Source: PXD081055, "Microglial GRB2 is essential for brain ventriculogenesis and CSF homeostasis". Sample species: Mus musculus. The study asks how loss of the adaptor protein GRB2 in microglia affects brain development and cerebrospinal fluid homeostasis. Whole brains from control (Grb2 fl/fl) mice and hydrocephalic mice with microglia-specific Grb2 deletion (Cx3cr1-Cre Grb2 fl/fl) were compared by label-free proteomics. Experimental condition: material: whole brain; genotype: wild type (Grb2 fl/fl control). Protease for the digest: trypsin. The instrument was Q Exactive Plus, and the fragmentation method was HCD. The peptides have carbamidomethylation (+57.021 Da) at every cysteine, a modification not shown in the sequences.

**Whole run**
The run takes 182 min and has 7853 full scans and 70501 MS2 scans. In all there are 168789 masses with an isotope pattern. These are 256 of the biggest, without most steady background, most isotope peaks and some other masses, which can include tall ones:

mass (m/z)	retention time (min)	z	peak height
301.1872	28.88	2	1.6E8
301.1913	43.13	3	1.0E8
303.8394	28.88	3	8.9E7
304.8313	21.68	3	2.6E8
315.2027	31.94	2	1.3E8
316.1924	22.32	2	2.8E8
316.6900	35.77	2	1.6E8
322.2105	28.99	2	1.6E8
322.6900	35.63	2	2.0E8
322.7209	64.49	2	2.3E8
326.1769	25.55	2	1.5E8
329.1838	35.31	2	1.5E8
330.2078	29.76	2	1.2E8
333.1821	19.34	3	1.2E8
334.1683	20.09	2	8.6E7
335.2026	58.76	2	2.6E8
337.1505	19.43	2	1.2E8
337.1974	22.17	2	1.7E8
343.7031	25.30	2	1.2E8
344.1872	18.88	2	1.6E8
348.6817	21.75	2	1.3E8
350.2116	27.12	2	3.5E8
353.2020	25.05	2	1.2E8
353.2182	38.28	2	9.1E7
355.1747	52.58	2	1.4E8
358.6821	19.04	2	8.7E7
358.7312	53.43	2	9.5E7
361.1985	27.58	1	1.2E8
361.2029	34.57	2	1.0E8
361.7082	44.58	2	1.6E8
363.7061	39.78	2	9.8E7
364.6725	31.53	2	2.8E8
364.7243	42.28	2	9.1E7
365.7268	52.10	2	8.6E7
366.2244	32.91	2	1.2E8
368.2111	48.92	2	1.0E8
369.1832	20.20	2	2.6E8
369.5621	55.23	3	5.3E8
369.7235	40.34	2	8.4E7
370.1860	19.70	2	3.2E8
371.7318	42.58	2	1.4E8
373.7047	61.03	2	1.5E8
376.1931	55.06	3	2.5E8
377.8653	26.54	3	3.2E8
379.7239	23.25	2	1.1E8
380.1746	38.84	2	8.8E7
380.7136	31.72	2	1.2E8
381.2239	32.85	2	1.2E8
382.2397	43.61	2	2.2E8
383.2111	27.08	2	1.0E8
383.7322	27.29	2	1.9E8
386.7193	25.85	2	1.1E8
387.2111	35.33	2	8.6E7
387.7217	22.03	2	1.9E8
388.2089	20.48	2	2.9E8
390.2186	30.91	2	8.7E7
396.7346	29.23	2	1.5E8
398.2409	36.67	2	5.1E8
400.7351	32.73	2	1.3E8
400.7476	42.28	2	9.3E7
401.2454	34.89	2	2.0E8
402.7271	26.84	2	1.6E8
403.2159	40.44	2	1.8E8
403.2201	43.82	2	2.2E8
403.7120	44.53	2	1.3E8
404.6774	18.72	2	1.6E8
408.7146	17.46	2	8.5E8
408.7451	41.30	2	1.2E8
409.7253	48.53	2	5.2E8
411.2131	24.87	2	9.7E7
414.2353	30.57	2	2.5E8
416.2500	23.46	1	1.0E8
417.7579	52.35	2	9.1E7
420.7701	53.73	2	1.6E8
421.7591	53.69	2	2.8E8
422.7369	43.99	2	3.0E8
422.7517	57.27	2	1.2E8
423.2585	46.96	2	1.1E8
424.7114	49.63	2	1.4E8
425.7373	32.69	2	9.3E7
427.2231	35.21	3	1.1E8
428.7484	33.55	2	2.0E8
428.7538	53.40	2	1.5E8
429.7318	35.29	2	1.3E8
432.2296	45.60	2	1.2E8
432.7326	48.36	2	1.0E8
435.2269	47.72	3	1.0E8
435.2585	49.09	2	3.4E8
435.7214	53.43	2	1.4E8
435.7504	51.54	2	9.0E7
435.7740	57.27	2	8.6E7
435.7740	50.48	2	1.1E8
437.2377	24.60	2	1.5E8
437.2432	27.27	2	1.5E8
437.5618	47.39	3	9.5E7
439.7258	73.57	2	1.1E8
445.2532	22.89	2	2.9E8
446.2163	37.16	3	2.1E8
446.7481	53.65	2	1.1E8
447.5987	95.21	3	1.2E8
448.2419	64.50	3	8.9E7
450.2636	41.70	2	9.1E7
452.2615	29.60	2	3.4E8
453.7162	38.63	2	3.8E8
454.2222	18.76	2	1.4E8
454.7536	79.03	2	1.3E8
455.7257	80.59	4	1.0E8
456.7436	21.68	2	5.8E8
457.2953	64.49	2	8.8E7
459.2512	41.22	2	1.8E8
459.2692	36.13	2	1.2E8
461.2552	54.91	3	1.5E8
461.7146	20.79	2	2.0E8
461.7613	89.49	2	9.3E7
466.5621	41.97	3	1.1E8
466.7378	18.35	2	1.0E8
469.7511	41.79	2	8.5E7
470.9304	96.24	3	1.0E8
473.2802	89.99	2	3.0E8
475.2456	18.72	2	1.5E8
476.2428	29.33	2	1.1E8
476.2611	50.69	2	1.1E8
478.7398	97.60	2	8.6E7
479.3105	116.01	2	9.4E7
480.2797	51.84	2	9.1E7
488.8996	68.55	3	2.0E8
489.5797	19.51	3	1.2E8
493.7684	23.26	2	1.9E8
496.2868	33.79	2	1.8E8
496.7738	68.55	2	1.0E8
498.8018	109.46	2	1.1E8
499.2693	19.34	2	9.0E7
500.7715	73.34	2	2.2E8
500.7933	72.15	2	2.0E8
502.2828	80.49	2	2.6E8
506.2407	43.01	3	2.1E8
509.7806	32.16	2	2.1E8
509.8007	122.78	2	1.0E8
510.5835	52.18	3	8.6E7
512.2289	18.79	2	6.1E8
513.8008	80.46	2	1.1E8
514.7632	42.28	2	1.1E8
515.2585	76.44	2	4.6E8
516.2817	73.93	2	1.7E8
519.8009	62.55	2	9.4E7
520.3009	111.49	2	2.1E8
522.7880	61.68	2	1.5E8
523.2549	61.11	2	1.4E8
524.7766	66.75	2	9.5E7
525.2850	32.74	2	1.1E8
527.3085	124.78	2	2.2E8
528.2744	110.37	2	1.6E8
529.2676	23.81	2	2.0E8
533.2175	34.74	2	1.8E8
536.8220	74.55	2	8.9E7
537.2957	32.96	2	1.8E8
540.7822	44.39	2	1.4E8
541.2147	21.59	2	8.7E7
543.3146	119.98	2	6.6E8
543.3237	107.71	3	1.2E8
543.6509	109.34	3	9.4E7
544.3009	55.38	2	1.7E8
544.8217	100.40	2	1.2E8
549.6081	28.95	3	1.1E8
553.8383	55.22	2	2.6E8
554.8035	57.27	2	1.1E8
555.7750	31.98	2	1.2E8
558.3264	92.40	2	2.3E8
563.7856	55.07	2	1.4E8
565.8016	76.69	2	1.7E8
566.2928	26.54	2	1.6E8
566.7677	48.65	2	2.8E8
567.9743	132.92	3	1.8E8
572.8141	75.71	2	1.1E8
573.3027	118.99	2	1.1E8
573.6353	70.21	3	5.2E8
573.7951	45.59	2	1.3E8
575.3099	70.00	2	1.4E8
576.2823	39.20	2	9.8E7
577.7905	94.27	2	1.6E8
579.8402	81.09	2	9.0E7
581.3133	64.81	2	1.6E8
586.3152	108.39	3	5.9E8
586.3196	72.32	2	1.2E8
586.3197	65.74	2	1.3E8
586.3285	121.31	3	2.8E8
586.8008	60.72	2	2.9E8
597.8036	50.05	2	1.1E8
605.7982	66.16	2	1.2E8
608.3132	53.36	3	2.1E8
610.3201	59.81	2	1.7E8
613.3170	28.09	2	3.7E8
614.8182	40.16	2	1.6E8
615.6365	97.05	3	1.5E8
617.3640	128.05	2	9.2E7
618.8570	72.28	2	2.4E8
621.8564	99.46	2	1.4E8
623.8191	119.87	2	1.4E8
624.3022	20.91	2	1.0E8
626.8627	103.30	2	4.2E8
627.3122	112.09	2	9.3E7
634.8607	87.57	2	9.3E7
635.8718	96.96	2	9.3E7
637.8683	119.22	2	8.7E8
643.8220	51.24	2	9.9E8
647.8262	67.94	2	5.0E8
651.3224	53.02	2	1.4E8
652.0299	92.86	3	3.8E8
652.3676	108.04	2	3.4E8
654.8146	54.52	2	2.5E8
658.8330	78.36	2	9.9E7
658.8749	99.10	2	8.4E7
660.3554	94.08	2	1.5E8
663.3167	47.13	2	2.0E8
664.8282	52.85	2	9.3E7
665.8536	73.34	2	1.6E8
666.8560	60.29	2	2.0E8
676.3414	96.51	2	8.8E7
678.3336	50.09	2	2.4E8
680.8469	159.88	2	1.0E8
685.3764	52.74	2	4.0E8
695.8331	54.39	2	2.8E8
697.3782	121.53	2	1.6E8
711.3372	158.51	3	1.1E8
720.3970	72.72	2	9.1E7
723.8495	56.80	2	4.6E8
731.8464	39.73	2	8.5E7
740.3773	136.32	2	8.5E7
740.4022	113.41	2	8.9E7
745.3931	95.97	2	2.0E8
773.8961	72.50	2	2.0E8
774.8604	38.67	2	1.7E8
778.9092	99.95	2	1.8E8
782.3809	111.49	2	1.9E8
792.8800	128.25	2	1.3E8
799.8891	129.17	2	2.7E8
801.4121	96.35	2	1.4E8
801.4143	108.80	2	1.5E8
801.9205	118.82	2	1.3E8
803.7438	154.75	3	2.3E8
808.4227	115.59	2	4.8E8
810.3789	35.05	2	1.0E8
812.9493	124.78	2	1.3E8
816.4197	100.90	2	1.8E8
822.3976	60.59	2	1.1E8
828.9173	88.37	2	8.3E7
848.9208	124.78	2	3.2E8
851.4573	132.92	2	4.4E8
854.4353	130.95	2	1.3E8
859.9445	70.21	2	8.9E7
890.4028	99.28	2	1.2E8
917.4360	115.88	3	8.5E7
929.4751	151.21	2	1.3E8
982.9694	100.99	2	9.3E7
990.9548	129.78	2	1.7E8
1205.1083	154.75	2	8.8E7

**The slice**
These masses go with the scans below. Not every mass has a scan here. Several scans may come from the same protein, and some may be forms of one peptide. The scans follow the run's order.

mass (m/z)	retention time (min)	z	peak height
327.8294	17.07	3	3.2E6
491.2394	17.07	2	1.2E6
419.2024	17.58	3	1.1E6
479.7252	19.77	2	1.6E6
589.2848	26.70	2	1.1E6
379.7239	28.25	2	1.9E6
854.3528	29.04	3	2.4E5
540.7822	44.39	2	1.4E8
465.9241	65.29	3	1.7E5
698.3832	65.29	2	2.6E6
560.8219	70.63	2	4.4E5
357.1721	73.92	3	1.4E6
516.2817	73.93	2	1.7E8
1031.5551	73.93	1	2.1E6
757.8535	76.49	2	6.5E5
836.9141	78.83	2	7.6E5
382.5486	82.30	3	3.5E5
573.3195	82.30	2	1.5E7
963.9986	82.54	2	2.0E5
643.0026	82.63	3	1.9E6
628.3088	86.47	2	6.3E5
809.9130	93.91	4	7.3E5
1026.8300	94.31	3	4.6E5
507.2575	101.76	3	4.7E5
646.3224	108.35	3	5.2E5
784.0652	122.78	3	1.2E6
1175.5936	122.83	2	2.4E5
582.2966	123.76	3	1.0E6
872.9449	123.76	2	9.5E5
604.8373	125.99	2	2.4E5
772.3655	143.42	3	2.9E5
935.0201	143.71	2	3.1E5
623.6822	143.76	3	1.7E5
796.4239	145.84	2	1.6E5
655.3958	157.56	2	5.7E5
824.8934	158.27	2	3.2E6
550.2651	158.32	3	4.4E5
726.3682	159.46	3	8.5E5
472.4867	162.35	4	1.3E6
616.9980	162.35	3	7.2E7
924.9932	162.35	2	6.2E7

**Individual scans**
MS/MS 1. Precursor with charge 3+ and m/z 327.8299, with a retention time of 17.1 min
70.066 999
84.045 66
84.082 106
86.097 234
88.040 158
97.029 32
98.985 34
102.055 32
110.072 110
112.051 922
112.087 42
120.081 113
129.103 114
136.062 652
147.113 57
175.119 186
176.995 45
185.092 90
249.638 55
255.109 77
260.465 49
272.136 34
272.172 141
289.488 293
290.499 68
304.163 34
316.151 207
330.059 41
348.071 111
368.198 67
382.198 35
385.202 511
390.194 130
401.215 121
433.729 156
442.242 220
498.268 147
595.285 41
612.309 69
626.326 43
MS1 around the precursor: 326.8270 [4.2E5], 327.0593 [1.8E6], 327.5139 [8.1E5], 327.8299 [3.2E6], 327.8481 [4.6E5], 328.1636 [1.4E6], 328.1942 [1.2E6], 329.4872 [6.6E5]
First choice: DPDRPPER
Confidence: high, 99%
Source protein: BTB/POZ domain-containing protein KCTD12 (Kctd12, Q6WVG3)
Fragment ions:
175.119,y1
304.163,y2
401.215,y3
498.268,y4
249.638,y4²⁺
385.202,y6²⁺
433.729,y7²⁺
289.488,y7³⁺
88.040,a1
185.092,a2
70.066,imm(P)
84.045,imm(E-H2O)
102.055,imm(E)
112.087,imm(R-NH3)

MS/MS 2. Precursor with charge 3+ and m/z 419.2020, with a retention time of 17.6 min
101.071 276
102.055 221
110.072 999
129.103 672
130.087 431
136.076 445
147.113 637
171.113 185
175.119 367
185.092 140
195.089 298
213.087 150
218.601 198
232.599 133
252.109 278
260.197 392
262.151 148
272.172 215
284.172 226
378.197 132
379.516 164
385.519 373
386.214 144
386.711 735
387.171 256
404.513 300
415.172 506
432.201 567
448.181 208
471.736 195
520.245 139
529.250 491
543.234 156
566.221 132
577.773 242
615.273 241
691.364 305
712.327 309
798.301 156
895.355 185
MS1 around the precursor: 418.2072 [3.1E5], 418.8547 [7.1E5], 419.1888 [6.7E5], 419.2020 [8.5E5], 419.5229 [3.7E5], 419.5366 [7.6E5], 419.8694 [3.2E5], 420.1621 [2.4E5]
First choice: TPDGGHSSQEIK
Confidence: high, 99%
Source protein: Rap1 GTPase-activating protein 2 (Rap1gap2, Q5SVL6)
Fragment ions:
147.113,y1
260.197,y2
691.364,y6
471.736,y9²⁺
529.250,y10²⁺
577.773,y11²⁺
385.519,y11³⁺
129.103,y1-H2O
130.087,y1-NH3
520.245,y10-H2O²⁺
171.113,a2
101.071,imm(Q)
102.055,imm(E)
110.072,imm(H)
Probable second peptide in the scan: HGGYQPSDEHK/3 at m/z 418.85, with b2 195.089, b3 252.109, y2 284.172, b4 415.172, b5 543.234, y5 615.273, y6 712.327

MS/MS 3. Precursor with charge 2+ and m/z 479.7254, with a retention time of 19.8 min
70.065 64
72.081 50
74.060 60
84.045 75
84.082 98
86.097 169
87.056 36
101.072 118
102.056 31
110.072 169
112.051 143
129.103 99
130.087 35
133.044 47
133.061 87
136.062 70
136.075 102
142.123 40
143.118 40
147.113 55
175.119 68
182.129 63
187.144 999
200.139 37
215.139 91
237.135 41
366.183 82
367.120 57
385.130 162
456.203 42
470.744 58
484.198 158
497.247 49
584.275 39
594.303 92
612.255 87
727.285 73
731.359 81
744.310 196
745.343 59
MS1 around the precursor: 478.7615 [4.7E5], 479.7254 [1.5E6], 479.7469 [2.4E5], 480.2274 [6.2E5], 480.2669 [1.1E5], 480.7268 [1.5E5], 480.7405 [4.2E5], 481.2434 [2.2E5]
First choice: TICSHVQN
Confidence: high, 98%
Source protein: Large ribosomal subunit protein uL6 (Rpl9, P51410)
Fragment ions:
133.061,y1
497.247,y4
584.275,y5
744.310,y6
215.139,b2
727.285,y6-NH3
74.060,a1
187.144,a2
237.135,internal-HV
367.120,internal-CSH-H2O
385.130,internal-CSH
484.198,internal-CSHV
72.081,imm(V)
84.045,imm(Q-NH3)
86.097,imm(L/I)
87.056,imm(N)
101.072,imm(Q)
110.072,imm(H)
133.044,imm(C(cam))

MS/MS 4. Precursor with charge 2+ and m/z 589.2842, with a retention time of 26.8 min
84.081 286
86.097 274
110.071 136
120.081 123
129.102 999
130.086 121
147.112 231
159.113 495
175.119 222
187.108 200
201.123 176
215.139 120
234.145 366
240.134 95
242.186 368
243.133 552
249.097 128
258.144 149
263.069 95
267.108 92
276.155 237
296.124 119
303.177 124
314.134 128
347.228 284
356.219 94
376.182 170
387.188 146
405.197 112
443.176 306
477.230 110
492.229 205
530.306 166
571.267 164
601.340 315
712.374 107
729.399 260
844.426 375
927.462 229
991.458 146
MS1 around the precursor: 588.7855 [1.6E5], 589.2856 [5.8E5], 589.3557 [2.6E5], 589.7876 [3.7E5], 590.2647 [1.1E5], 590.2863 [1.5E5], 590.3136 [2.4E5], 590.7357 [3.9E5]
First choice: SVM(+15.99)DQANLQR
Confidence: high, 99%
Source protein: Heat shock 70 kDa protein 4L (Hspa4l, P48722)
Fragment ions:
175.119,y1
303.177,y2
530.306,y4
601.340,y5
729.399,y6
844.426,y7
991.458,y8
187.108,b2
712.374,y6-NH3
927.462,y8-CH4SO
159.113,a2
86.097,imm(L/I)

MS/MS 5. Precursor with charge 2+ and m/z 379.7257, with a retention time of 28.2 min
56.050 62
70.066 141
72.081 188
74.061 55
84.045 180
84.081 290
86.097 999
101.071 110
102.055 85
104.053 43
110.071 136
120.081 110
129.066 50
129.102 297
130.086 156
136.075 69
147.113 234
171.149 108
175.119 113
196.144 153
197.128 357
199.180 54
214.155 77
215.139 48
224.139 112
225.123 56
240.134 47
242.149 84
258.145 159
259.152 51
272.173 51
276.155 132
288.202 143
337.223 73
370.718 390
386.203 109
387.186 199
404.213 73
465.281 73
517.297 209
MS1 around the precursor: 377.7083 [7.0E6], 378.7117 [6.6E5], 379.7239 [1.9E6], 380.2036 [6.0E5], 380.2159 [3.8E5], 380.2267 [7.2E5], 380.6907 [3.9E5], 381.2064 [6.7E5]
First choice: ALGQLEK
Confidence: very low, 30%
Close rivals: LQAAVEK - very low, 25%
More than one sequence is compatible with the scan.
Fragment ions for the leading candidate:
147.113,y1
276.155,y2
517.297,y4
259.152,y4²⁺
242.149,b3
129.102,y1-H2O
130.086,y1-NH3
258.145,y2-H2O
224.139,b3-H2O
465.281,b5-H2O
214.155,a3
370.718,prec-H2O²⁺
84.045,imm(E-H2O)
84.081,imm(K-NH3)
86.097,imm(L/I)
101.071,imm(Q)
102.055,imm(E)

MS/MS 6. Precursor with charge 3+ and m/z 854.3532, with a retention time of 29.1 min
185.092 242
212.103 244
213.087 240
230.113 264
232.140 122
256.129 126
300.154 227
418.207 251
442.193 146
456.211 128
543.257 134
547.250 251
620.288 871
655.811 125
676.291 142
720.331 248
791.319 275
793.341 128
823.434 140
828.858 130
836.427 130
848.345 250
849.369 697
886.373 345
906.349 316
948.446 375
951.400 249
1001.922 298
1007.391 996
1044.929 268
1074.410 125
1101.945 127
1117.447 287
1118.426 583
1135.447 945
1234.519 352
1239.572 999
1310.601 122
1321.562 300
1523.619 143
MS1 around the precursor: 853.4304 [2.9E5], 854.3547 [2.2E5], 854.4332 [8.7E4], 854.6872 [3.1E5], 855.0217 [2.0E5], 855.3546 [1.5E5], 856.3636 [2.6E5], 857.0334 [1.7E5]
First choice: QTENSTEDADCAPGHVEQNTSDR
Confidence: high, 99%
Source protein: E3 ubiquitin-protein ligase Praja-2 (Pja2, Q80U04)
Fragment ions:
720.331,y6
849.369,y7
948.446,y8
543.257,y9²⁺
1239.572,y11
620.288,y11²⁺
1310.601,y12
655.811,y12²⁺
793.341,y14²⁺
828.858,y15²⁺
886.373,y16²⁺
1044.929,y19²⁺
1101.945,y20²⁺
230.113,b2
212.103,b2-H2O
213.087,b2-NH3
848.345,prec-H2O³⁺
Probable second peptide in the scan: IADSSVQTDDEEGEGR/2 at m/z 854.37, with y2 232.140, b3 300.154, y4 418.207, y5 547.250, y6 676.291, y7 791.319, y8 906.349, y9 1007.391, y10 1135.447, y11 1234.519, y12 1321.562, y14 1523.619

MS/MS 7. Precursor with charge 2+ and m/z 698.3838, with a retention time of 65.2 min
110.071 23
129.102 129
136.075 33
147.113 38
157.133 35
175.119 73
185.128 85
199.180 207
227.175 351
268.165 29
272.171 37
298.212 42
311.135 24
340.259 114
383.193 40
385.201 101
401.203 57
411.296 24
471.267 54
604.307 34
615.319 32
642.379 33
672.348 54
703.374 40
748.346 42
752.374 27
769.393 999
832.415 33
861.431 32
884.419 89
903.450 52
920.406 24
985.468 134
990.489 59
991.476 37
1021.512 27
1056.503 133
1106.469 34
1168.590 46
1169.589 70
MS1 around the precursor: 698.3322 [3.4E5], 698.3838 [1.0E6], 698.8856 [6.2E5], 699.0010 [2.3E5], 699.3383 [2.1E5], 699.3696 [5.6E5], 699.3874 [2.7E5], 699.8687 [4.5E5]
First choice: LLLATDPGGSPAQR
Confidence: high, 99%
Source protein: Alpha-tubulin N-acetyltransferase 1 (Atat1, Q8K341)
Fragment ions:
175.119,y1
471.267,y4
615.319,y6
672.348,y7
769.393,y8
385.201,y8²⁺
884.419,y9
985.468,y10
1056.503,y11
1169.589,y12
227.175,b2
340.259,b3
411.296,b4
752.374,y8-NH3
199.180,a2
157.133,internal-LA-CO
185.128,internal-LA
298.212,internal-LLA
401.203,internal-LATD

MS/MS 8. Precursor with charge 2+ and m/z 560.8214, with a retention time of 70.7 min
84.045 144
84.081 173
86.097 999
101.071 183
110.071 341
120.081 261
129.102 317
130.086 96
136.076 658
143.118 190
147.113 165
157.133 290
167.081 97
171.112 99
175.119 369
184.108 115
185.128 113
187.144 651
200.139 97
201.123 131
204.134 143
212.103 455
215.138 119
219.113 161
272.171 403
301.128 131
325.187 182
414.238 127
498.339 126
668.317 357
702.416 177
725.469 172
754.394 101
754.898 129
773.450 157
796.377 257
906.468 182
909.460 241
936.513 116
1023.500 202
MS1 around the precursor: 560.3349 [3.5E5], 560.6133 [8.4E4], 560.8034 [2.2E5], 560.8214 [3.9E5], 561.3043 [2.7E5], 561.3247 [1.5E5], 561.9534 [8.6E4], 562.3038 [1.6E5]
First choice: ALYATLQAAAK
Confidence: fairly high, 85%
Source protein: PNMA family member 8B (Pnma8b, G3X9N3)
Fragment ions:
147.113,y1
702.416,y7
773.450,y8
936.513,y9
185.128,b2
129.102,y1-H2O
130.086,y1-NH3
200.139,y2-H2O
201.123,y2-NH3
157.133,a2
84.045,imm(Q-NH3)
84.081,imm(K-NH3)
86.097,imm(L/I)
101.071,imm(Q)
136.076,imm(Y)

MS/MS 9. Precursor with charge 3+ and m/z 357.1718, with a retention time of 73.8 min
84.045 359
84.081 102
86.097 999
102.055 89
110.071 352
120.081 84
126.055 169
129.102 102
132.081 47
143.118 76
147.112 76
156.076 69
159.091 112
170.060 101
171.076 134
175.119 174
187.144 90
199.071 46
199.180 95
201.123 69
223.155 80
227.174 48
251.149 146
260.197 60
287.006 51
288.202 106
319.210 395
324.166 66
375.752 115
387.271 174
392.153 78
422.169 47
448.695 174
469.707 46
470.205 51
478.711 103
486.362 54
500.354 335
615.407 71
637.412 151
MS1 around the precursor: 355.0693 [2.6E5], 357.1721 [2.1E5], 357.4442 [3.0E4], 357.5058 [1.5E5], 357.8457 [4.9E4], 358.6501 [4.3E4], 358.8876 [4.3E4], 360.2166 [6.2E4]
First choice: no reliable match

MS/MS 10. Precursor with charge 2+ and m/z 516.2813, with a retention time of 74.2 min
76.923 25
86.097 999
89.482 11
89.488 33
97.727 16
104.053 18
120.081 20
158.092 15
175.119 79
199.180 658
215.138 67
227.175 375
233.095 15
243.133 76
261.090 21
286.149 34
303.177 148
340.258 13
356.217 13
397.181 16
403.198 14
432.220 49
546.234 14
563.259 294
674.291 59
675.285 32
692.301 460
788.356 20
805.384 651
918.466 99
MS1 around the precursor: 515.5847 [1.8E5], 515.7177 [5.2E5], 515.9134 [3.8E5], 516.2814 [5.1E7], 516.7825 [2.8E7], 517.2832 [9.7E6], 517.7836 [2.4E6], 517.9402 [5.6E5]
First choice: LLIEMEQR
Confidence: high, 99%
Source protein: Creatine kinase B-type (Ckb, Q04447)
Fragment ions:
175.119,y1
303.177,y2
432.220,y3
563.259,y4
692.301,y5
805.384,y6
403.198,y6²⁺
918.466,y7
227.175,b2
340.258,b3
158.092,y1-NH3
286.149,y2-NH3
546.234,y4-NH3
674.291,y5-H2O
788.356,y6-NH3
199.180,a2
215.138,internal-IE-CO
233.095,internal-EM-CO
243.133,internal-IE
261.090,internal-EM
356.217,internal-LIE
86.097,imm(L/I)
104.053,imm(M)

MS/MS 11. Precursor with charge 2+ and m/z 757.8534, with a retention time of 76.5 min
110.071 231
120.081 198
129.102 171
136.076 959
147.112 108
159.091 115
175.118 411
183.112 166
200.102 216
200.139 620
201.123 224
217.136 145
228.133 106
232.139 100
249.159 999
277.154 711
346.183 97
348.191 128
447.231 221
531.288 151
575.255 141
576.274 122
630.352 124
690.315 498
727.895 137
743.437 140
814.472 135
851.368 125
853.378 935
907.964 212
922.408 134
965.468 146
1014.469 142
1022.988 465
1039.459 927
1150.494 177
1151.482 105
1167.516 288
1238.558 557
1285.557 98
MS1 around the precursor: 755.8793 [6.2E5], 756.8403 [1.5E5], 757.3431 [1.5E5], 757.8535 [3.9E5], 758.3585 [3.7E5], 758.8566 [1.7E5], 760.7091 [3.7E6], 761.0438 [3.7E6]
First choice: YLAQWYNETNGR
Confidence: high, 99%
Source protein: NEDD8-activating enzyme E1 regulatory subunit (Nae1, Q8VBW6)
Fragment ions:
175.118,y1
232.139,y2
346.183,y3
447.231,y4
576.274,y5
690.315,y6
853.378,y7
1039.459,y8
1167.516,y9
1238.558,y10
277.154,b2
348.191,b3
1150.494,y9-NH3
575.255,y9-H2O²⁺
922.408,b7-NH3
249.159,a2
200.102,internal-AQ
136.076,imm(Y)
159.091,imm(W)

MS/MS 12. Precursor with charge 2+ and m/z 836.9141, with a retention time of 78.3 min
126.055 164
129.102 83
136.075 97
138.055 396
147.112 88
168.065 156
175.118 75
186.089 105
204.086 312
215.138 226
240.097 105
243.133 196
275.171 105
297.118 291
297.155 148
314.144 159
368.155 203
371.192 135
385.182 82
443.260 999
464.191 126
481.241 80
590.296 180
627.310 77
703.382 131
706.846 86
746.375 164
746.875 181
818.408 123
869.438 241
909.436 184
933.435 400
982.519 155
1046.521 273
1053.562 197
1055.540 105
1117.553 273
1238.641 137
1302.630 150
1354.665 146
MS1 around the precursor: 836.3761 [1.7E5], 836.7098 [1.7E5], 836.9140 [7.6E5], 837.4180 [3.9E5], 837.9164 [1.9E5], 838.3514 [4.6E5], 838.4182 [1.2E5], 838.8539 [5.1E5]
First choice: LEQGQAIDDLM(+15.99)PAQK
Confidence: high, 99%
Source protein: Creatine kinase B-type (Ckb, Q04447)
Fragment ions:
147.112,y1
275.171,y2
443.260,y4
590.296,y5
703.382,y6
818.408,y7
933.435,y8
1046.521,y9
1117.553,y10
1302.630,y12
243.133,b2
371.192,b3
627.310,b6
129.102,y1-H2O
869.438,y8-CH4SO
982.519,y9-CH4SO
1053.562,y10-CH4SO
1238.641,y12-CH4SO
706.846,y13-H2O²⁺
215.138,a2
297.155,internal-PAQ
314.144,internal-QGQ
385.182,internal-QGQA

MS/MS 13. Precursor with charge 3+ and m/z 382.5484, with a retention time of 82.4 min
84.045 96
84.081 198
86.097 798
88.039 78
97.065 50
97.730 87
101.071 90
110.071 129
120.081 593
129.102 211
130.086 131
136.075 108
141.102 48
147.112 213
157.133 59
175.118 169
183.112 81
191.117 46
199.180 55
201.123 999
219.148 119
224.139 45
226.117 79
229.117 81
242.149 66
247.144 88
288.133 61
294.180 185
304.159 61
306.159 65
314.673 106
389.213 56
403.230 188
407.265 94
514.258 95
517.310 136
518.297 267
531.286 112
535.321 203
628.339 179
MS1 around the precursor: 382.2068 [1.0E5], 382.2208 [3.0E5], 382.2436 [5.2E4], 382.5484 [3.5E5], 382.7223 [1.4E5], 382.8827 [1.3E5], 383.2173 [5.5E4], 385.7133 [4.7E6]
First choice: VFASLPQVER
Confidence: high, 99%
Source protein: WD repeat-containing protein 1 (Wdr1, O88342)
Fragment ions:
175.118,y1
304.159,y2
403.230,y3
531.286,y4
628.339,y5
314.673,y5²⁺
247.144,b2
518.297,b5
514.258,y4-NH3
306.159,y5-NH3²⁺
219.148,a2
183.112,internal-SL-H2O
201.123,internal-SL
226.117,internal-PQ
229.117,internal-VE
84.045,imm(E-H2O)
86.097,imm(L/I)
101.071,imm(Q)
120.081,imm(F)

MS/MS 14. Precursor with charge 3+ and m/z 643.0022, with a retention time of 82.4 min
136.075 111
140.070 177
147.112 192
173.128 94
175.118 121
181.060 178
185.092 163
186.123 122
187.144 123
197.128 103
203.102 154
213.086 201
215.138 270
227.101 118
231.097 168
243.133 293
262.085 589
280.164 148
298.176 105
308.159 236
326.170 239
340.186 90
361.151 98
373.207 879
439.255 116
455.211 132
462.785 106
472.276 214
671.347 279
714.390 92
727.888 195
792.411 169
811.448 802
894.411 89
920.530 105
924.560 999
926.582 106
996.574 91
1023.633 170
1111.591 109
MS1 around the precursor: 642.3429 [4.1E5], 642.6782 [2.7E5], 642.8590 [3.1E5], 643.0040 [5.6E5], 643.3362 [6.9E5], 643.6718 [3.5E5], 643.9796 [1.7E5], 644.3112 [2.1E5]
First choice: ETIELTEDGKPLEVPEK
Confidence: high, 99%
Source protein: Vesicular glutamate transporter 2 (Slc17a6, Q8BLE7)
Fragment ions:
147.112,y1
373.207,y3
472.276,y4
811.448,y7
996.574,y9
1111.591,y10
671.347,y12²⁺
727.888,y13²⁺
792.411,y14²⁺
231.097,b2
213.086,b2-H2O
326.170,b3-H2O
455.211,b4-H2O
203.102,a2
186.123,internal-GK
187.144,internal-TI-CO
197.128,internal-VP
215.138,internal-TI
227.101,internal-PE
243.133,internal-IE
340.186,internal-PLE
439.255,internal-PLEV

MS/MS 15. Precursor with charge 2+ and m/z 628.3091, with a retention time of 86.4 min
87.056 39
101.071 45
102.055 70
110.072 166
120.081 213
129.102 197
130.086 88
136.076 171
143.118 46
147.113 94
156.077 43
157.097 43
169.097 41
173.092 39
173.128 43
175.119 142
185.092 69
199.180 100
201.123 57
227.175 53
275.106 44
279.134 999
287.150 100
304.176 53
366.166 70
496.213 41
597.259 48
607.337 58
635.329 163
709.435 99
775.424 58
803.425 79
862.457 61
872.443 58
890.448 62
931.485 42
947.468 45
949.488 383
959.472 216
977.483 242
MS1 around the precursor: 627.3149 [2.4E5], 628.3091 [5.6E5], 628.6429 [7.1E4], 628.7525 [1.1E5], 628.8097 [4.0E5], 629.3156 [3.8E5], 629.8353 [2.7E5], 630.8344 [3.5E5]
First choice: FRPSFPASSPY
Confidence: high, 99%
Source protein: Tripeptidyl-peptidase 1 (Tpp1, O89023)
Fragment ions:
279.134,y2
366.166,y3
304.176,b2
635.329,b5
803.425,b7
890.448,b8
977.483,b9
287.150,b2-NH3
872.443,b8-H2O
959.472,b9-H2O
607.337,a5
775.424,a7
862.457,a8
949.488,a9
157.097,internal-PS-CO
169.097,internal-PA
185.092,internal-PS
120.081,imm(F)
136.076,imm(Y)

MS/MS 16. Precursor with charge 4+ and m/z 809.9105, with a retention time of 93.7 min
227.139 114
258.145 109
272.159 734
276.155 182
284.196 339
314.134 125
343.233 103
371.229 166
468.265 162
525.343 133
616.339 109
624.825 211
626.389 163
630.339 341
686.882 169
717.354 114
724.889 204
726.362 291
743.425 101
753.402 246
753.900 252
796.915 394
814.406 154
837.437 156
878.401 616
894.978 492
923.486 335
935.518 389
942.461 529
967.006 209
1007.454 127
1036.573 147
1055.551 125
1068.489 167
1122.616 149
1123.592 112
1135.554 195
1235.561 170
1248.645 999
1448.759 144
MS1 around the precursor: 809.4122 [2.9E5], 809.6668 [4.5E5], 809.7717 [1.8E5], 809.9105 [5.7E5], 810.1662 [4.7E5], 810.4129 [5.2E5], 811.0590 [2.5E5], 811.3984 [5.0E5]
First choice: VALAGGPCPPASGPASGPVSGPPVERPPLATDEK picked at isotope +1
Confidence: fairly high, 90%
Source protein: F-box/LRR-repeat protein 16 (Fbxl16, A2RT62)
Fragment ions:
276.155,y2
1448.759,y13
724.889,y13²⁺
753.402,y14²⁺
796.915,y15²⁺
894.978,y17²⁺
923.486,y18²⁺
967.006,y19²⁺
837.437,y26³⁺
284.196,b3
726.362,b8
1135.554,b13
258.145,y2-H2O
753.900,y14²⁺+i

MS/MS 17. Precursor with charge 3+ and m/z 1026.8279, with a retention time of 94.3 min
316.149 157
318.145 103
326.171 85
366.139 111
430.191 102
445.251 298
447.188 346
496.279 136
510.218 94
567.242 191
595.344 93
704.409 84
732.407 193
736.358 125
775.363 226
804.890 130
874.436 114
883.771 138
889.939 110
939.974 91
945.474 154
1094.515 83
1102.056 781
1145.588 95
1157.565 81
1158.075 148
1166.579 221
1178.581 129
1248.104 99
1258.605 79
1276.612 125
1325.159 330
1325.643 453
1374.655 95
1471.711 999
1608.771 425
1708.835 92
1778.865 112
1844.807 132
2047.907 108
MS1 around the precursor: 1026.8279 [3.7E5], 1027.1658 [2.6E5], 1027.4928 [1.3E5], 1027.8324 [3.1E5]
First choice: SIDNPGYEPEVVAVHPGGDTVAVGGTDGNVR
Confidence: high, 99%
Source protein: WD repeat-containing protein 1 (Wdr1, O88342)
Fragment ions:
445.251,y4
775.363,y8
874.436,y9
945.474,y10
1145.588,y12
1374.655,y15
1471.711,y16
736.358,y16²⁺
1608.771,y17
804.890,y17²⁺
1778.865,y19
889.939,y19²⁺
1102.056,y23²⁺
1166.579,y24²⁺
1248.104,y25²⁺
1276.612,y26²⁺
1325.159,y27²⁺
316.149,b3
430.191,b4
1157.565,y24-H2O²⁺
1158.075,y24-NH3²⁺
510.218,b5-NH3
567.242,b6-NH3
1094.515,b22-NH3²⁺
318.145,internal-PGY
326.171,internal-PEV
447.188,internal-PGYE
496.279,internal-PEVVA
595.344,internal-PEVVAV

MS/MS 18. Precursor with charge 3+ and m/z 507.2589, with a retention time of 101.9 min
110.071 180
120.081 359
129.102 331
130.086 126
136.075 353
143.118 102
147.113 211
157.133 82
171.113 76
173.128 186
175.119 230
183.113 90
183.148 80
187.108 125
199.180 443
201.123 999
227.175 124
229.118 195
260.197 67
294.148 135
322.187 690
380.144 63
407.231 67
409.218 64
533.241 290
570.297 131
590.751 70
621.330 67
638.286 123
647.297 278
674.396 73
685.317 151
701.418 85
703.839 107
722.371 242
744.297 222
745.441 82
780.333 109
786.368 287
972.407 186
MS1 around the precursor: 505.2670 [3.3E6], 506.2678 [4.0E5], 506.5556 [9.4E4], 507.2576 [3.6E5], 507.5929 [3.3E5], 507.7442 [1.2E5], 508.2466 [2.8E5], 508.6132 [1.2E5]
First choice: LLLDERPMDDFR
Confidence: high, 99%
Source protein: PNMA family member 8B (Pnma8b, G3X9N3)
Fragment ions:
175.119,y1
322.187,y2
780.333,y6
533.241,y8²⁺
590.751,y9²⁺
647.297,y10²⁺
703.839,y11²⁺
227.175,b2
638.286,y10-H2O²⁺
199.180,a2
120.081,imm(F)

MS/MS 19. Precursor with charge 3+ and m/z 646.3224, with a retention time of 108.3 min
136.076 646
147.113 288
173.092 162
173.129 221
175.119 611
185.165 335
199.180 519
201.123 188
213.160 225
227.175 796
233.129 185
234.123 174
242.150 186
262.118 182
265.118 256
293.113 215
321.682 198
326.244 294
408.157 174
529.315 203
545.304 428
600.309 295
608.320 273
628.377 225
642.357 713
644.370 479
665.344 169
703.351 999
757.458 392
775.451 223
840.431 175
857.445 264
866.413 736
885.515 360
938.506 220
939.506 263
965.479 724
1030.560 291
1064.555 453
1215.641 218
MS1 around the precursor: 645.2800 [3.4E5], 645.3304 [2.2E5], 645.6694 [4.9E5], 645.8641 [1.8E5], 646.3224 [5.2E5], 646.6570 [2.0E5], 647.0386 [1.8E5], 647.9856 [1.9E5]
First choice: no confident match

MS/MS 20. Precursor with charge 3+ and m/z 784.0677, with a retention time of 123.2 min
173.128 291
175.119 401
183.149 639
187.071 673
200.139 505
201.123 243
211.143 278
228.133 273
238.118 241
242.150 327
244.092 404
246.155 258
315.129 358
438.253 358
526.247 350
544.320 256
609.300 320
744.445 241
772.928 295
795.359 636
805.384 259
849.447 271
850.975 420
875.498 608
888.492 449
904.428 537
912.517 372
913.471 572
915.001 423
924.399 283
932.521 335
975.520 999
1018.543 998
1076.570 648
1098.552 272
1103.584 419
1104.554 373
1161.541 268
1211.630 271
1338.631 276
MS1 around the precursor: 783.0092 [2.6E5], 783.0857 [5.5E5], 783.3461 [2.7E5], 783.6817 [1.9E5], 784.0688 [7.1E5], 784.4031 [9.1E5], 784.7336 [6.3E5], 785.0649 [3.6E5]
First choice: IQTQMDVVNAFQSGSSIQGALR
Confidence: fairly high, 90%
Source protein: ATPase, Ca++ transporting, plasma membrane 1 (Atp2b1, A0A1W2P772)
Fragment ions:
175.119,y1
544.320,y5
888.492,y9
975.520,y10
1103.584,y11
242.150,b2

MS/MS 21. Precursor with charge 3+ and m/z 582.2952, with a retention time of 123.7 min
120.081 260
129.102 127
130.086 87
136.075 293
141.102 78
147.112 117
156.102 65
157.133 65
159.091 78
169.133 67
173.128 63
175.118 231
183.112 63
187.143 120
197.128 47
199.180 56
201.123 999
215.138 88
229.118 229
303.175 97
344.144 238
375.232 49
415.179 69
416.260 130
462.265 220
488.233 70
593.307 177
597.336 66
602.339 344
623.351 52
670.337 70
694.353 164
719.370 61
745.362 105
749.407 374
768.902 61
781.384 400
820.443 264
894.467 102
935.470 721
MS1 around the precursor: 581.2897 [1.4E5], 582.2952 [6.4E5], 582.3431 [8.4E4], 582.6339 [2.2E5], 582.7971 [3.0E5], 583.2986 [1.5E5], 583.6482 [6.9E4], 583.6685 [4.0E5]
First choice: ITDTGLSYLSTMSSLR
Confidence: high, 99%
Source protein: F-box/LRR-repeat protein 16 (Fbxl16, A2RT62)
Fragment ions:
175.118,y1
375.232,y3
462.265,y4
593.307,y5
694.353,y6
781.384,y7
894.467,y8
215.138,b2
488.233,b5
197.128,b2-H2O
670.337,b7-H2O
187.143,a2
136.075,imm(Y)

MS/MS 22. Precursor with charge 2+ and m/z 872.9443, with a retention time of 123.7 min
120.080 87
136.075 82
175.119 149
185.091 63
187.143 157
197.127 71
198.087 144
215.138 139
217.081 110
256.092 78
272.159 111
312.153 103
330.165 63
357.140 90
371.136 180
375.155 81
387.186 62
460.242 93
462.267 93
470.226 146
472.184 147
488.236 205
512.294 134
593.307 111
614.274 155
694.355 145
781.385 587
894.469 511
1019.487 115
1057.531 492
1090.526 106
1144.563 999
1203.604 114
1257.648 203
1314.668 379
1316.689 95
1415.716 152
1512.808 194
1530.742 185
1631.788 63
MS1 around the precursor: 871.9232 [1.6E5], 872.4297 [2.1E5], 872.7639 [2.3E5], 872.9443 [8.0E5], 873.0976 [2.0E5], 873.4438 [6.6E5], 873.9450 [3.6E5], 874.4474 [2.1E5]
The same neutral mass as scan 21, at another charge and at about the same time. The peaks in common include scan 21's b2, b5, y1, y4, y5, y6, y7 and y8.
First choice: ITDTGLSYLSTMSSLR
Confidence: high, 99%
Source protein: F-box/LRR-repeat protein 16 (Fbxl16, A2RT62)
Fragment ions:
175.119,y1
462.267,y4
593.307,y5
694.355,y6
781.385,y7
894.469,y8
1057.531,y9
1144.563,y10
1257.648,y11
1314.668,y12
1415.716,y13
1530.742,y14
1631.788,y15
215.138,b2
330.165,b3
488.236,b5
197.127,b2-H2O
312.153,b3-H2O
470.226,b5-H2O
187.143,a2
460.242,a5
217.081,internal-TD
272.159,internal-TGL
387.186,internal-DTGL
136.075,imm(Y)

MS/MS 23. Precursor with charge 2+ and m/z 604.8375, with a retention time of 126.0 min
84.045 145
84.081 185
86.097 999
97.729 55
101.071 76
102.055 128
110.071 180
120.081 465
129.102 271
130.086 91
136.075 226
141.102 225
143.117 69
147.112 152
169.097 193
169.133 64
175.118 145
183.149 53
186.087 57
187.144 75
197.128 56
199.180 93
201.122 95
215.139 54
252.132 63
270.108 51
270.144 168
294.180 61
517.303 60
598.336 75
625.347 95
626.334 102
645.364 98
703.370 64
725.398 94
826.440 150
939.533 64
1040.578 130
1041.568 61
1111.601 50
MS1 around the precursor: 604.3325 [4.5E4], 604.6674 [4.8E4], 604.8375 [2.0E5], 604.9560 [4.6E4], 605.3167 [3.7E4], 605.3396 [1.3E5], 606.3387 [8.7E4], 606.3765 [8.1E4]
First choice: PATLTVANFFK
Confidence: high, 99%
Source protein: Dedicator of cytokinesis protein 7 (Dock7, Q8R1A4)
Fragment ions:
147.112,y1
294.180,y2
626.334,y5
725.398,y6
826.440,y7
939.533,y8
1040.578,y9
1111.601,y10
169.097,b2
270.144,b3
129.102,y1-H2O
130.086,y1-NH3
252.132,b3-H2O
141.102,a2
186.087,internal-AN
187.144,internal-TL-CO
197.128,internal-TL-H2O
201.122,internal-TV
215.139,internal-TL
84.081,imm(K-NH3)
86.097,imm(L/I)
120.081,imm(F)

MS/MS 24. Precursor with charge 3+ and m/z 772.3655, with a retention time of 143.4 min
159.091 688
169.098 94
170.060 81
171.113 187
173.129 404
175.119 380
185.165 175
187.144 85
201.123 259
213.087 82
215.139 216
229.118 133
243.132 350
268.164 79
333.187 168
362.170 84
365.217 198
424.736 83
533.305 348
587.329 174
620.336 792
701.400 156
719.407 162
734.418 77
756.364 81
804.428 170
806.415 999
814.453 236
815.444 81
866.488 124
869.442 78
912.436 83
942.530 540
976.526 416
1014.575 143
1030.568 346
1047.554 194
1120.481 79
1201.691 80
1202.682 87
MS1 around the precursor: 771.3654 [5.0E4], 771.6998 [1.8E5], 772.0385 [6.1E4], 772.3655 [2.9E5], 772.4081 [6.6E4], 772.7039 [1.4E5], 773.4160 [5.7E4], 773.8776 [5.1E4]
First choice: LELSGCNDFTEAGLWSSLSAR picked at isotope +2
Confidence: medium, 80%
Close rivals: LELSGCN(+0.98)DFTEAGLWSSLSAR picked at isotope +1 - very low, 5%
Deamidation and a 13C precursor both add about 1 Da.
Source protein: F-box/LRR-repeat protein 16 (Fbxl16, A2RT62)
Fragment ions for the leading candidate:
175.119,y1
333.187,y3
533.305,y5
620.336,y6
806.415,y7
976.526,y9
1047.554,y10
243.132,b2
215.139,a2
171.113,internal-GL
173.129,internal-LS-CO
201.123,internal-LS
159.091,imm(W)

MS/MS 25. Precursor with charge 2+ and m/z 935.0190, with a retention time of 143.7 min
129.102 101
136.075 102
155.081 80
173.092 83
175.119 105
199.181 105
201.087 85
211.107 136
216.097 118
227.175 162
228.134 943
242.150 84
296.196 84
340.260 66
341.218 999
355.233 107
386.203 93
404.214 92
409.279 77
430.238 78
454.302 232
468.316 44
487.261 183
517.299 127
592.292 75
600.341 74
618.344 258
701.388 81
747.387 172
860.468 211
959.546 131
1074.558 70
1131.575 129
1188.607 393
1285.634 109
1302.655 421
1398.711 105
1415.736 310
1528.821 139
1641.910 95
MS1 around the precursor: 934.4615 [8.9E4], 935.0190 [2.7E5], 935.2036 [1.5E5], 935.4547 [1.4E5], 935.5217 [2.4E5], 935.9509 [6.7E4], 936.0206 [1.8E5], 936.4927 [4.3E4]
First choice: VQLLLNGGDVLETLQEK
Confidence: high, 99%
Source protein: Glutamate--cysteine ligase catalytic subunit (Gclc, P97494)
Fragment ions:
404.214,y3
517.299,y4
618.344,y5
747.387,y6
860.468,y7
959.546,y8
1074.558,y9
1131.575,y10
1188.607,y11
1302.655,y12
1415.736,y13
1528.821,y14
1641.910,y15
228.134,b2
341.218,b3
454.302,b4
129.102,y1-H2O
386.203,y3-H2O
600.341,y5-H2O
1285.634,y12-NH3
1398.711,y13-NH3
211.107,b2-NH3
199.181,internal-LL-CO
227.175,internal-LL
242.150,internal-QL
340.260,internal-LLL
355.233,internal-QLL
468.316,internal-QLLL

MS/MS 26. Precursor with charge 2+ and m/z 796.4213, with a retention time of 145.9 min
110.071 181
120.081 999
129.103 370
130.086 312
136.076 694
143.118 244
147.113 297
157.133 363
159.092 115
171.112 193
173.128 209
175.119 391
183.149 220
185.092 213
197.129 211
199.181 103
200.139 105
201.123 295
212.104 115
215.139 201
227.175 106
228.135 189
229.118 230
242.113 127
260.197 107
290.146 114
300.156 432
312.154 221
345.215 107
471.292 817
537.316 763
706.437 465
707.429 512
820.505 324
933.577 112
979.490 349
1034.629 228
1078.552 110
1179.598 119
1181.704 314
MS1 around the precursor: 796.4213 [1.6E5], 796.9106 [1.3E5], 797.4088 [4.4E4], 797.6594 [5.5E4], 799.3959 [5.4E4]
First choice: AIDLTVFETMPNLK
Confidence: high, 99%
Source protein: Leucine-rich repeat transmembrane neuronal protein 2 (Lrrtm2, Q8BGA3)
Fragment ions:
147.113,y1
260.197,y2
471.292,y4
979.490,y8
1078.552,y9
1179.598,y10
300.156,b3
129.103,y1-H2O
130.086,y1-NH3
157.133,a2
120.081,imm(F)
Probable second peptide in the scan: LLGQFTLIGIPPAPR/2 at m/z 796.98, with y1 175.119, b2 227.175, y5 537.316, y8 820.505, y10 1034.629, y11 1181.704

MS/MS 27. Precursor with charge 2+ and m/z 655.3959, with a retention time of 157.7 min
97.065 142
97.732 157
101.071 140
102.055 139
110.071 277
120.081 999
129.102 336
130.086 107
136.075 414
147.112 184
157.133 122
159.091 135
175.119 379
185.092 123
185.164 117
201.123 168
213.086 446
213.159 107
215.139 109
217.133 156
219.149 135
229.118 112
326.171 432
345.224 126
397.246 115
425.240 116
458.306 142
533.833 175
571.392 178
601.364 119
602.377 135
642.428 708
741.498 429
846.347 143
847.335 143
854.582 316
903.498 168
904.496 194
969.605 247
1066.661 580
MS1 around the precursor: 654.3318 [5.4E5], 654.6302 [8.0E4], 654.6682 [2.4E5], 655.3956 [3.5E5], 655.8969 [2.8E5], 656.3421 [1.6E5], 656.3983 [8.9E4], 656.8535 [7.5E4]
First choice: SGVPDLVALLAVR
Confidence: high, 99%
Source protein: PNMA family member 8B (Pnma8b, G3X9N3)
Fragment ions:
175.119,y1
345.224,y3
458.306,y4
571.392,y5
642.428,y6
741.498,y7
854.582,y8
969.605,y9
1066.661,y10
533.833,y10²⁺
326.171,internal-PDL
425.240,internal-VPDL

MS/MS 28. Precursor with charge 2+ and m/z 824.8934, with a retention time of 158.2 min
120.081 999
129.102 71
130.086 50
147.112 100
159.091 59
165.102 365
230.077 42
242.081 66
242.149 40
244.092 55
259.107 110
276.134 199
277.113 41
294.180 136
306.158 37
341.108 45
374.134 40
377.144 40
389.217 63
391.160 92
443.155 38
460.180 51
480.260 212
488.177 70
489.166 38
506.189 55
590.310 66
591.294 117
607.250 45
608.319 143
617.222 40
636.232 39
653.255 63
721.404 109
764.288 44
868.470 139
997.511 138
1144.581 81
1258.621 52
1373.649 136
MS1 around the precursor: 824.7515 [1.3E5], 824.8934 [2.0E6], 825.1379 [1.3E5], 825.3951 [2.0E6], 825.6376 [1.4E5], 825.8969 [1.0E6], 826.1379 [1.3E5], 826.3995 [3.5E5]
First choice: FQDNFEFIQWFK
Confidence: high, 99%
Source protein: Microtubule-associated protein RP/EB family member 3 (Mapre3, Q6PER3)
Fragment ions:
147.112,y1
294.180,y2
480.260,y3
608.319,y4
721.404,y5
868.470,y6
997.511,y7
1144.581,y8
1258.621,y9
1373.649,y10
276.134,b2
391.160,b3
129.102,y1-H2O
130.086,y1-NH3
590.310,y4-H2O
591.294,y4-NH3
259.107,b2-NH3
374.134,b3-NH3
488.177,b4-NH3
764.288,b6-NH3
230.077,internal-DN
242.149,internal-IQ
244.092,internal-QD
377.144,internal-DNF
389.217,internal-FIQ
506.189,internal-DNFE
120.081,imm(F)
159.091,imm(W)

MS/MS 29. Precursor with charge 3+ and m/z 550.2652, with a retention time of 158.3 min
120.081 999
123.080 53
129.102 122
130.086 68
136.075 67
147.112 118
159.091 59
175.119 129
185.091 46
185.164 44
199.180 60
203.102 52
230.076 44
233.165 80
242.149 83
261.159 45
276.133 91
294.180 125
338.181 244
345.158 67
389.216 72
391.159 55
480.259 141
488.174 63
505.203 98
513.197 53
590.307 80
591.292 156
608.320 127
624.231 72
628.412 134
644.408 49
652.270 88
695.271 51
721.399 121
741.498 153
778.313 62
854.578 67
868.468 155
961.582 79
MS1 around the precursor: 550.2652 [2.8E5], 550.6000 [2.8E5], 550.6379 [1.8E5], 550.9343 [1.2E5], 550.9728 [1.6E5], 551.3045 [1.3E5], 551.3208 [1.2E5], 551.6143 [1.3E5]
The same neutral mass as scan 28, at another charge and at about the same time. The peaks in common include that scan's b2, b3, y1, y2, y3, y4, y5 and y6.
First choice: FQDNFEFIQWFK
Confidence: high, 99%
Source protein: Microtubule-associated protein RP/EB family member 3 (Mapre3, Q6PER3)
Fragment ions:
147.112,y1
294.180,y2
480.259,y3
608.320,y4
721.399,y5
868.468,y6
276.133,b2
391.159,b3
505.203,b4
652.270,b5
129.102,y1-H2O
130.086,y1-NH3
590.307,y4-H2O
591.292,y4-NH3
488.174,b4-NH3
230.076,internal-DN
233.165,internal-FI-CO
242.149,internal-IQ
261.159,internal-FI
389.216,internal-FIQ
120.081,imm(F)
159.091,imm(W)
Probable second peptide in the scan: HDADGQATLLNLLLR/3 at m/z 550.64, with y1 175.119, b6 624.231, y5 628.412, b7 695.271, y6 741.498, y7 854.578

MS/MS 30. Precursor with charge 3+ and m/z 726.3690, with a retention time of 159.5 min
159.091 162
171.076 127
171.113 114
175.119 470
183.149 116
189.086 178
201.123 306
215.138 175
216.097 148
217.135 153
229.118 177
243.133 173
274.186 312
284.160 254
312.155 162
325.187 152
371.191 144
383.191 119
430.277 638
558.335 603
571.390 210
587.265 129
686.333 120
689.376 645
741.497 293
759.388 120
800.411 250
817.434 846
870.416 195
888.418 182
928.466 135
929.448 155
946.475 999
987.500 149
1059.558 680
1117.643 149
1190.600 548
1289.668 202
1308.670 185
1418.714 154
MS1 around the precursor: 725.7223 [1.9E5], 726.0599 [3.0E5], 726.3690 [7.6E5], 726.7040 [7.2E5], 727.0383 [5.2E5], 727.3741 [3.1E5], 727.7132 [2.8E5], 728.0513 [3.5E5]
First choice: STITDAGLEVMLEQMQGVVR
Confidence: high, 99%
Source protein: F-box/LRR-repeat protein 16 (Fbxl16, A2RT62)
Fragment ions:
175.119,y1
274.186,y2
430.277,y4
558.335,y5
689.376,y6
817.434,y7
946.475,y8
1059.558,y9
1190.600,y10
1289.668,y11
1418.714,y12
189.086,b2
759.388,b8
987.500,b10
800.411,y7-NH3
928.466,y8-H2O
929.448,y8-NH3
171.076,b2-H2O
284.160,b3-H2O
870.416,b9-H2O
171.113,internal-GL
201.123,internal-EV-CO
215.138,internal-TI
229.118,internal-EV
243.133,internal-LE
371.191,internal-LEQ

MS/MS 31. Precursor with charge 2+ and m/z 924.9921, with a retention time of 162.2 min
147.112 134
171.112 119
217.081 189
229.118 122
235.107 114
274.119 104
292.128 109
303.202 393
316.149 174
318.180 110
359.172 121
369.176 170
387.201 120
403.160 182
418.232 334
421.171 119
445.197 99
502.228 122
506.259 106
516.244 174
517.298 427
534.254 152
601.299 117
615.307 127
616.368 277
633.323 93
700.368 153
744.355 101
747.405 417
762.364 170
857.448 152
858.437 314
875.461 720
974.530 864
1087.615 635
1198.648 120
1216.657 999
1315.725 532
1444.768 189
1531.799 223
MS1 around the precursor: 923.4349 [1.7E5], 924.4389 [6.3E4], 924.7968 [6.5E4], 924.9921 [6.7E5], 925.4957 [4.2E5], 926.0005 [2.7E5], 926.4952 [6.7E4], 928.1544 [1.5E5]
First choice: LGFSEVELVQMVVDGVK
Confidence: high, 99%
Source protein: Creatine kinase B-type (Ckb, Q04447)
Fragment ions:
147.112,y1
303.202,y3
418.232,y4
517.298,y5
616.368,y6
747.405,y7
1087.615,y10
1216.657,y11
1315.725,y12
1444.768,y13
1531.799,y14
171.112,b2
318.180,b3
534.254,b5
633.323,b6
762.364,b7
858.437,y8-NH3
1198.648,y11-H2O
387.201,b4-H2O
516.244,b5-H2O
615.307,b6-H2O
744.355,b7-H2O
506.259,a5
217.081,internal-SE
229.118,internal-EV
235.107,internal-FS
274.119,internal-GFS-H2O
292.128,internal-GFS
316.149,internal-SEV
359.172,internal-VQM
421.171,internal-GFSE

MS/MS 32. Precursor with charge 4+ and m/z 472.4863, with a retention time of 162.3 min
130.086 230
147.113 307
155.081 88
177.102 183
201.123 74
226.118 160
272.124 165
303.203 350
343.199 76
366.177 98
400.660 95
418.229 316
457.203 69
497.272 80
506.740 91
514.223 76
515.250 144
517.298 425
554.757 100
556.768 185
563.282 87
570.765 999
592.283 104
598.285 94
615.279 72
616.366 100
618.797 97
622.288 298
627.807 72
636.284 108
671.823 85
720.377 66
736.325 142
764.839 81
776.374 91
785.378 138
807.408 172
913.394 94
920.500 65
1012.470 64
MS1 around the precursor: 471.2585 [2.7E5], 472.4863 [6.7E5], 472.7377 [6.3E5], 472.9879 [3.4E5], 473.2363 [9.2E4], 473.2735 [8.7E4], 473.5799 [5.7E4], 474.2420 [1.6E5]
First choice: not identified

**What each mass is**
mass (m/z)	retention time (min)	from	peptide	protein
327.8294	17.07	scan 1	DPDRPPER	Kctd12
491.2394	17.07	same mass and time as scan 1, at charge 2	DPDRPPER	Kctd12
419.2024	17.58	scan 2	TPDGGHSSQEIK	Rap1gap2
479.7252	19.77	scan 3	TICSHVQN	Rpl9
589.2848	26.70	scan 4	SVM(+15.99)DQANLQR	Hspa4l
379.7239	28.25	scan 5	ALGQLEK (only a guess)	-
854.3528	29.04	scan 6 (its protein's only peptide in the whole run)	QTENSTEDADCAPGHVEQNTSDR	Pja2 (rests on one peptide)
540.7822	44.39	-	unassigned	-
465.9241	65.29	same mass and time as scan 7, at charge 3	LLLATDPGGSPAQR	Atat1
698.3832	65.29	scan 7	LLLATDPGGSPAQR	Atat1
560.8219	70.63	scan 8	ALYATLQAAAK	Pnma8b
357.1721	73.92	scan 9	unassigned	-
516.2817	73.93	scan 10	LLIEMEQR	Ckb
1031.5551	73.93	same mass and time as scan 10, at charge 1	LLIEMEQR	Ckb
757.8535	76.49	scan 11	YLAQWYNETNGR	Nae1
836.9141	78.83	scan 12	LEQGQAIDDLM(+15.99)PAQK	Ckb
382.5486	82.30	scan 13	VFASLPQVER	Wdr1
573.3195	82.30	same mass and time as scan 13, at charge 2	VFASLPQVER	Wdr1
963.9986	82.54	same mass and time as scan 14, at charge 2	ETIELTEDGKPLEVPEK	Slc17a6
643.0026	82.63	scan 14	ETIELTEDGKPLEVPEK	Slc17a6
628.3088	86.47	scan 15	FRPSFPASSPY	Tpp1
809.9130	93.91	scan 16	VALAGGPCPPASGPASGPVSGPPVERPPLATDEK picked at isotope +1	Fbxl16
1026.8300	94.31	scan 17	SIDNPGYEPEVVAVHPGGDTVAVGGTDGNVR	Wdr1
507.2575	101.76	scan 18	LLLDERPMDDFR	Pnma8b
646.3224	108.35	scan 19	unassigned	-
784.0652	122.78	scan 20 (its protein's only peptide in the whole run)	IQTQMDVVNAFQSGSSIQGALR	Atp2b1 (rests on one peptide)
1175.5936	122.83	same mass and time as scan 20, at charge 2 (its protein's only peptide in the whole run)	IQTQMDVVNAFQSGSSIQGALR	Atp2b1 (rests on one peptide)
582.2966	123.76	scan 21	ITDTGLSYLSTMSSLR	Fbxl16
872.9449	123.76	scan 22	ITDTGLSYLSTMSSLR	Fbxl16
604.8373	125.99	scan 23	PATLTVANFFK	Dock7
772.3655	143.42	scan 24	LELSGCNDFTEAGLWSSLSAR picked at isotope +2 (uncertain)	Fbxl16
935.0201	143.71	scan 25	VQLLLNGGDVLETLQEK	Gclc
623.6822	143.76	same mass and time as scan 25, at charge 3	VQLLLNGGDVLETLQEK	Gclc
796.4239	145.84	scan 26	AIDLTVFETMPNLK	Lrrtm2
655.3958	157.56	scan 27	SGVPDLVALLAVR	Pnma8b
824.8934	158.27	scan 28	FQDNFEFIQWFK	Mapre3
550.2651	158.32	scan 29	FQDNFEFIQWFK	Mapre3
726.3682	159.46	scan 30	STITDAGLEVMLEQMQGVVR	Fbxl16
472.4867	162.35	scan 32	unassigned	-
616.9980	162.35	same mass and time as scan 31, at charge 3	LGFSEVELVQMVVDGVK	Ckb
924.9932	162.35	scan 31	LGFSEVELVQMVVDGVK	Ckb

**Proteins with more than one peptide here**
- Scans 8, 18 and 27: 3 peptides of PNMA family member 8B (Pnma8b, G3X9N3). These scans cover residues 109-120, 217-227 and 282-294 of its 661 residues.
- Scans 10, 12 and 31: 3 peptides of Creatine kinase B-type (Ckb, Q04447). These scans cover residues 342-381 of its 381 residues.
- Scans 13 and 17: 2 peptides of WD repeat-containing protein 1 (Wdr1, O88342). These scans cover residues 8-17 and 440-470 of its 606 residues.
- Scans 16, 21, 22, 24 and 30: 4 peptides of F-box/LRR-repeat protein 16 (Fbxl16, A2RT62). These scans cover residues 67-100, 203-243 and 385-400 of its 479 residues.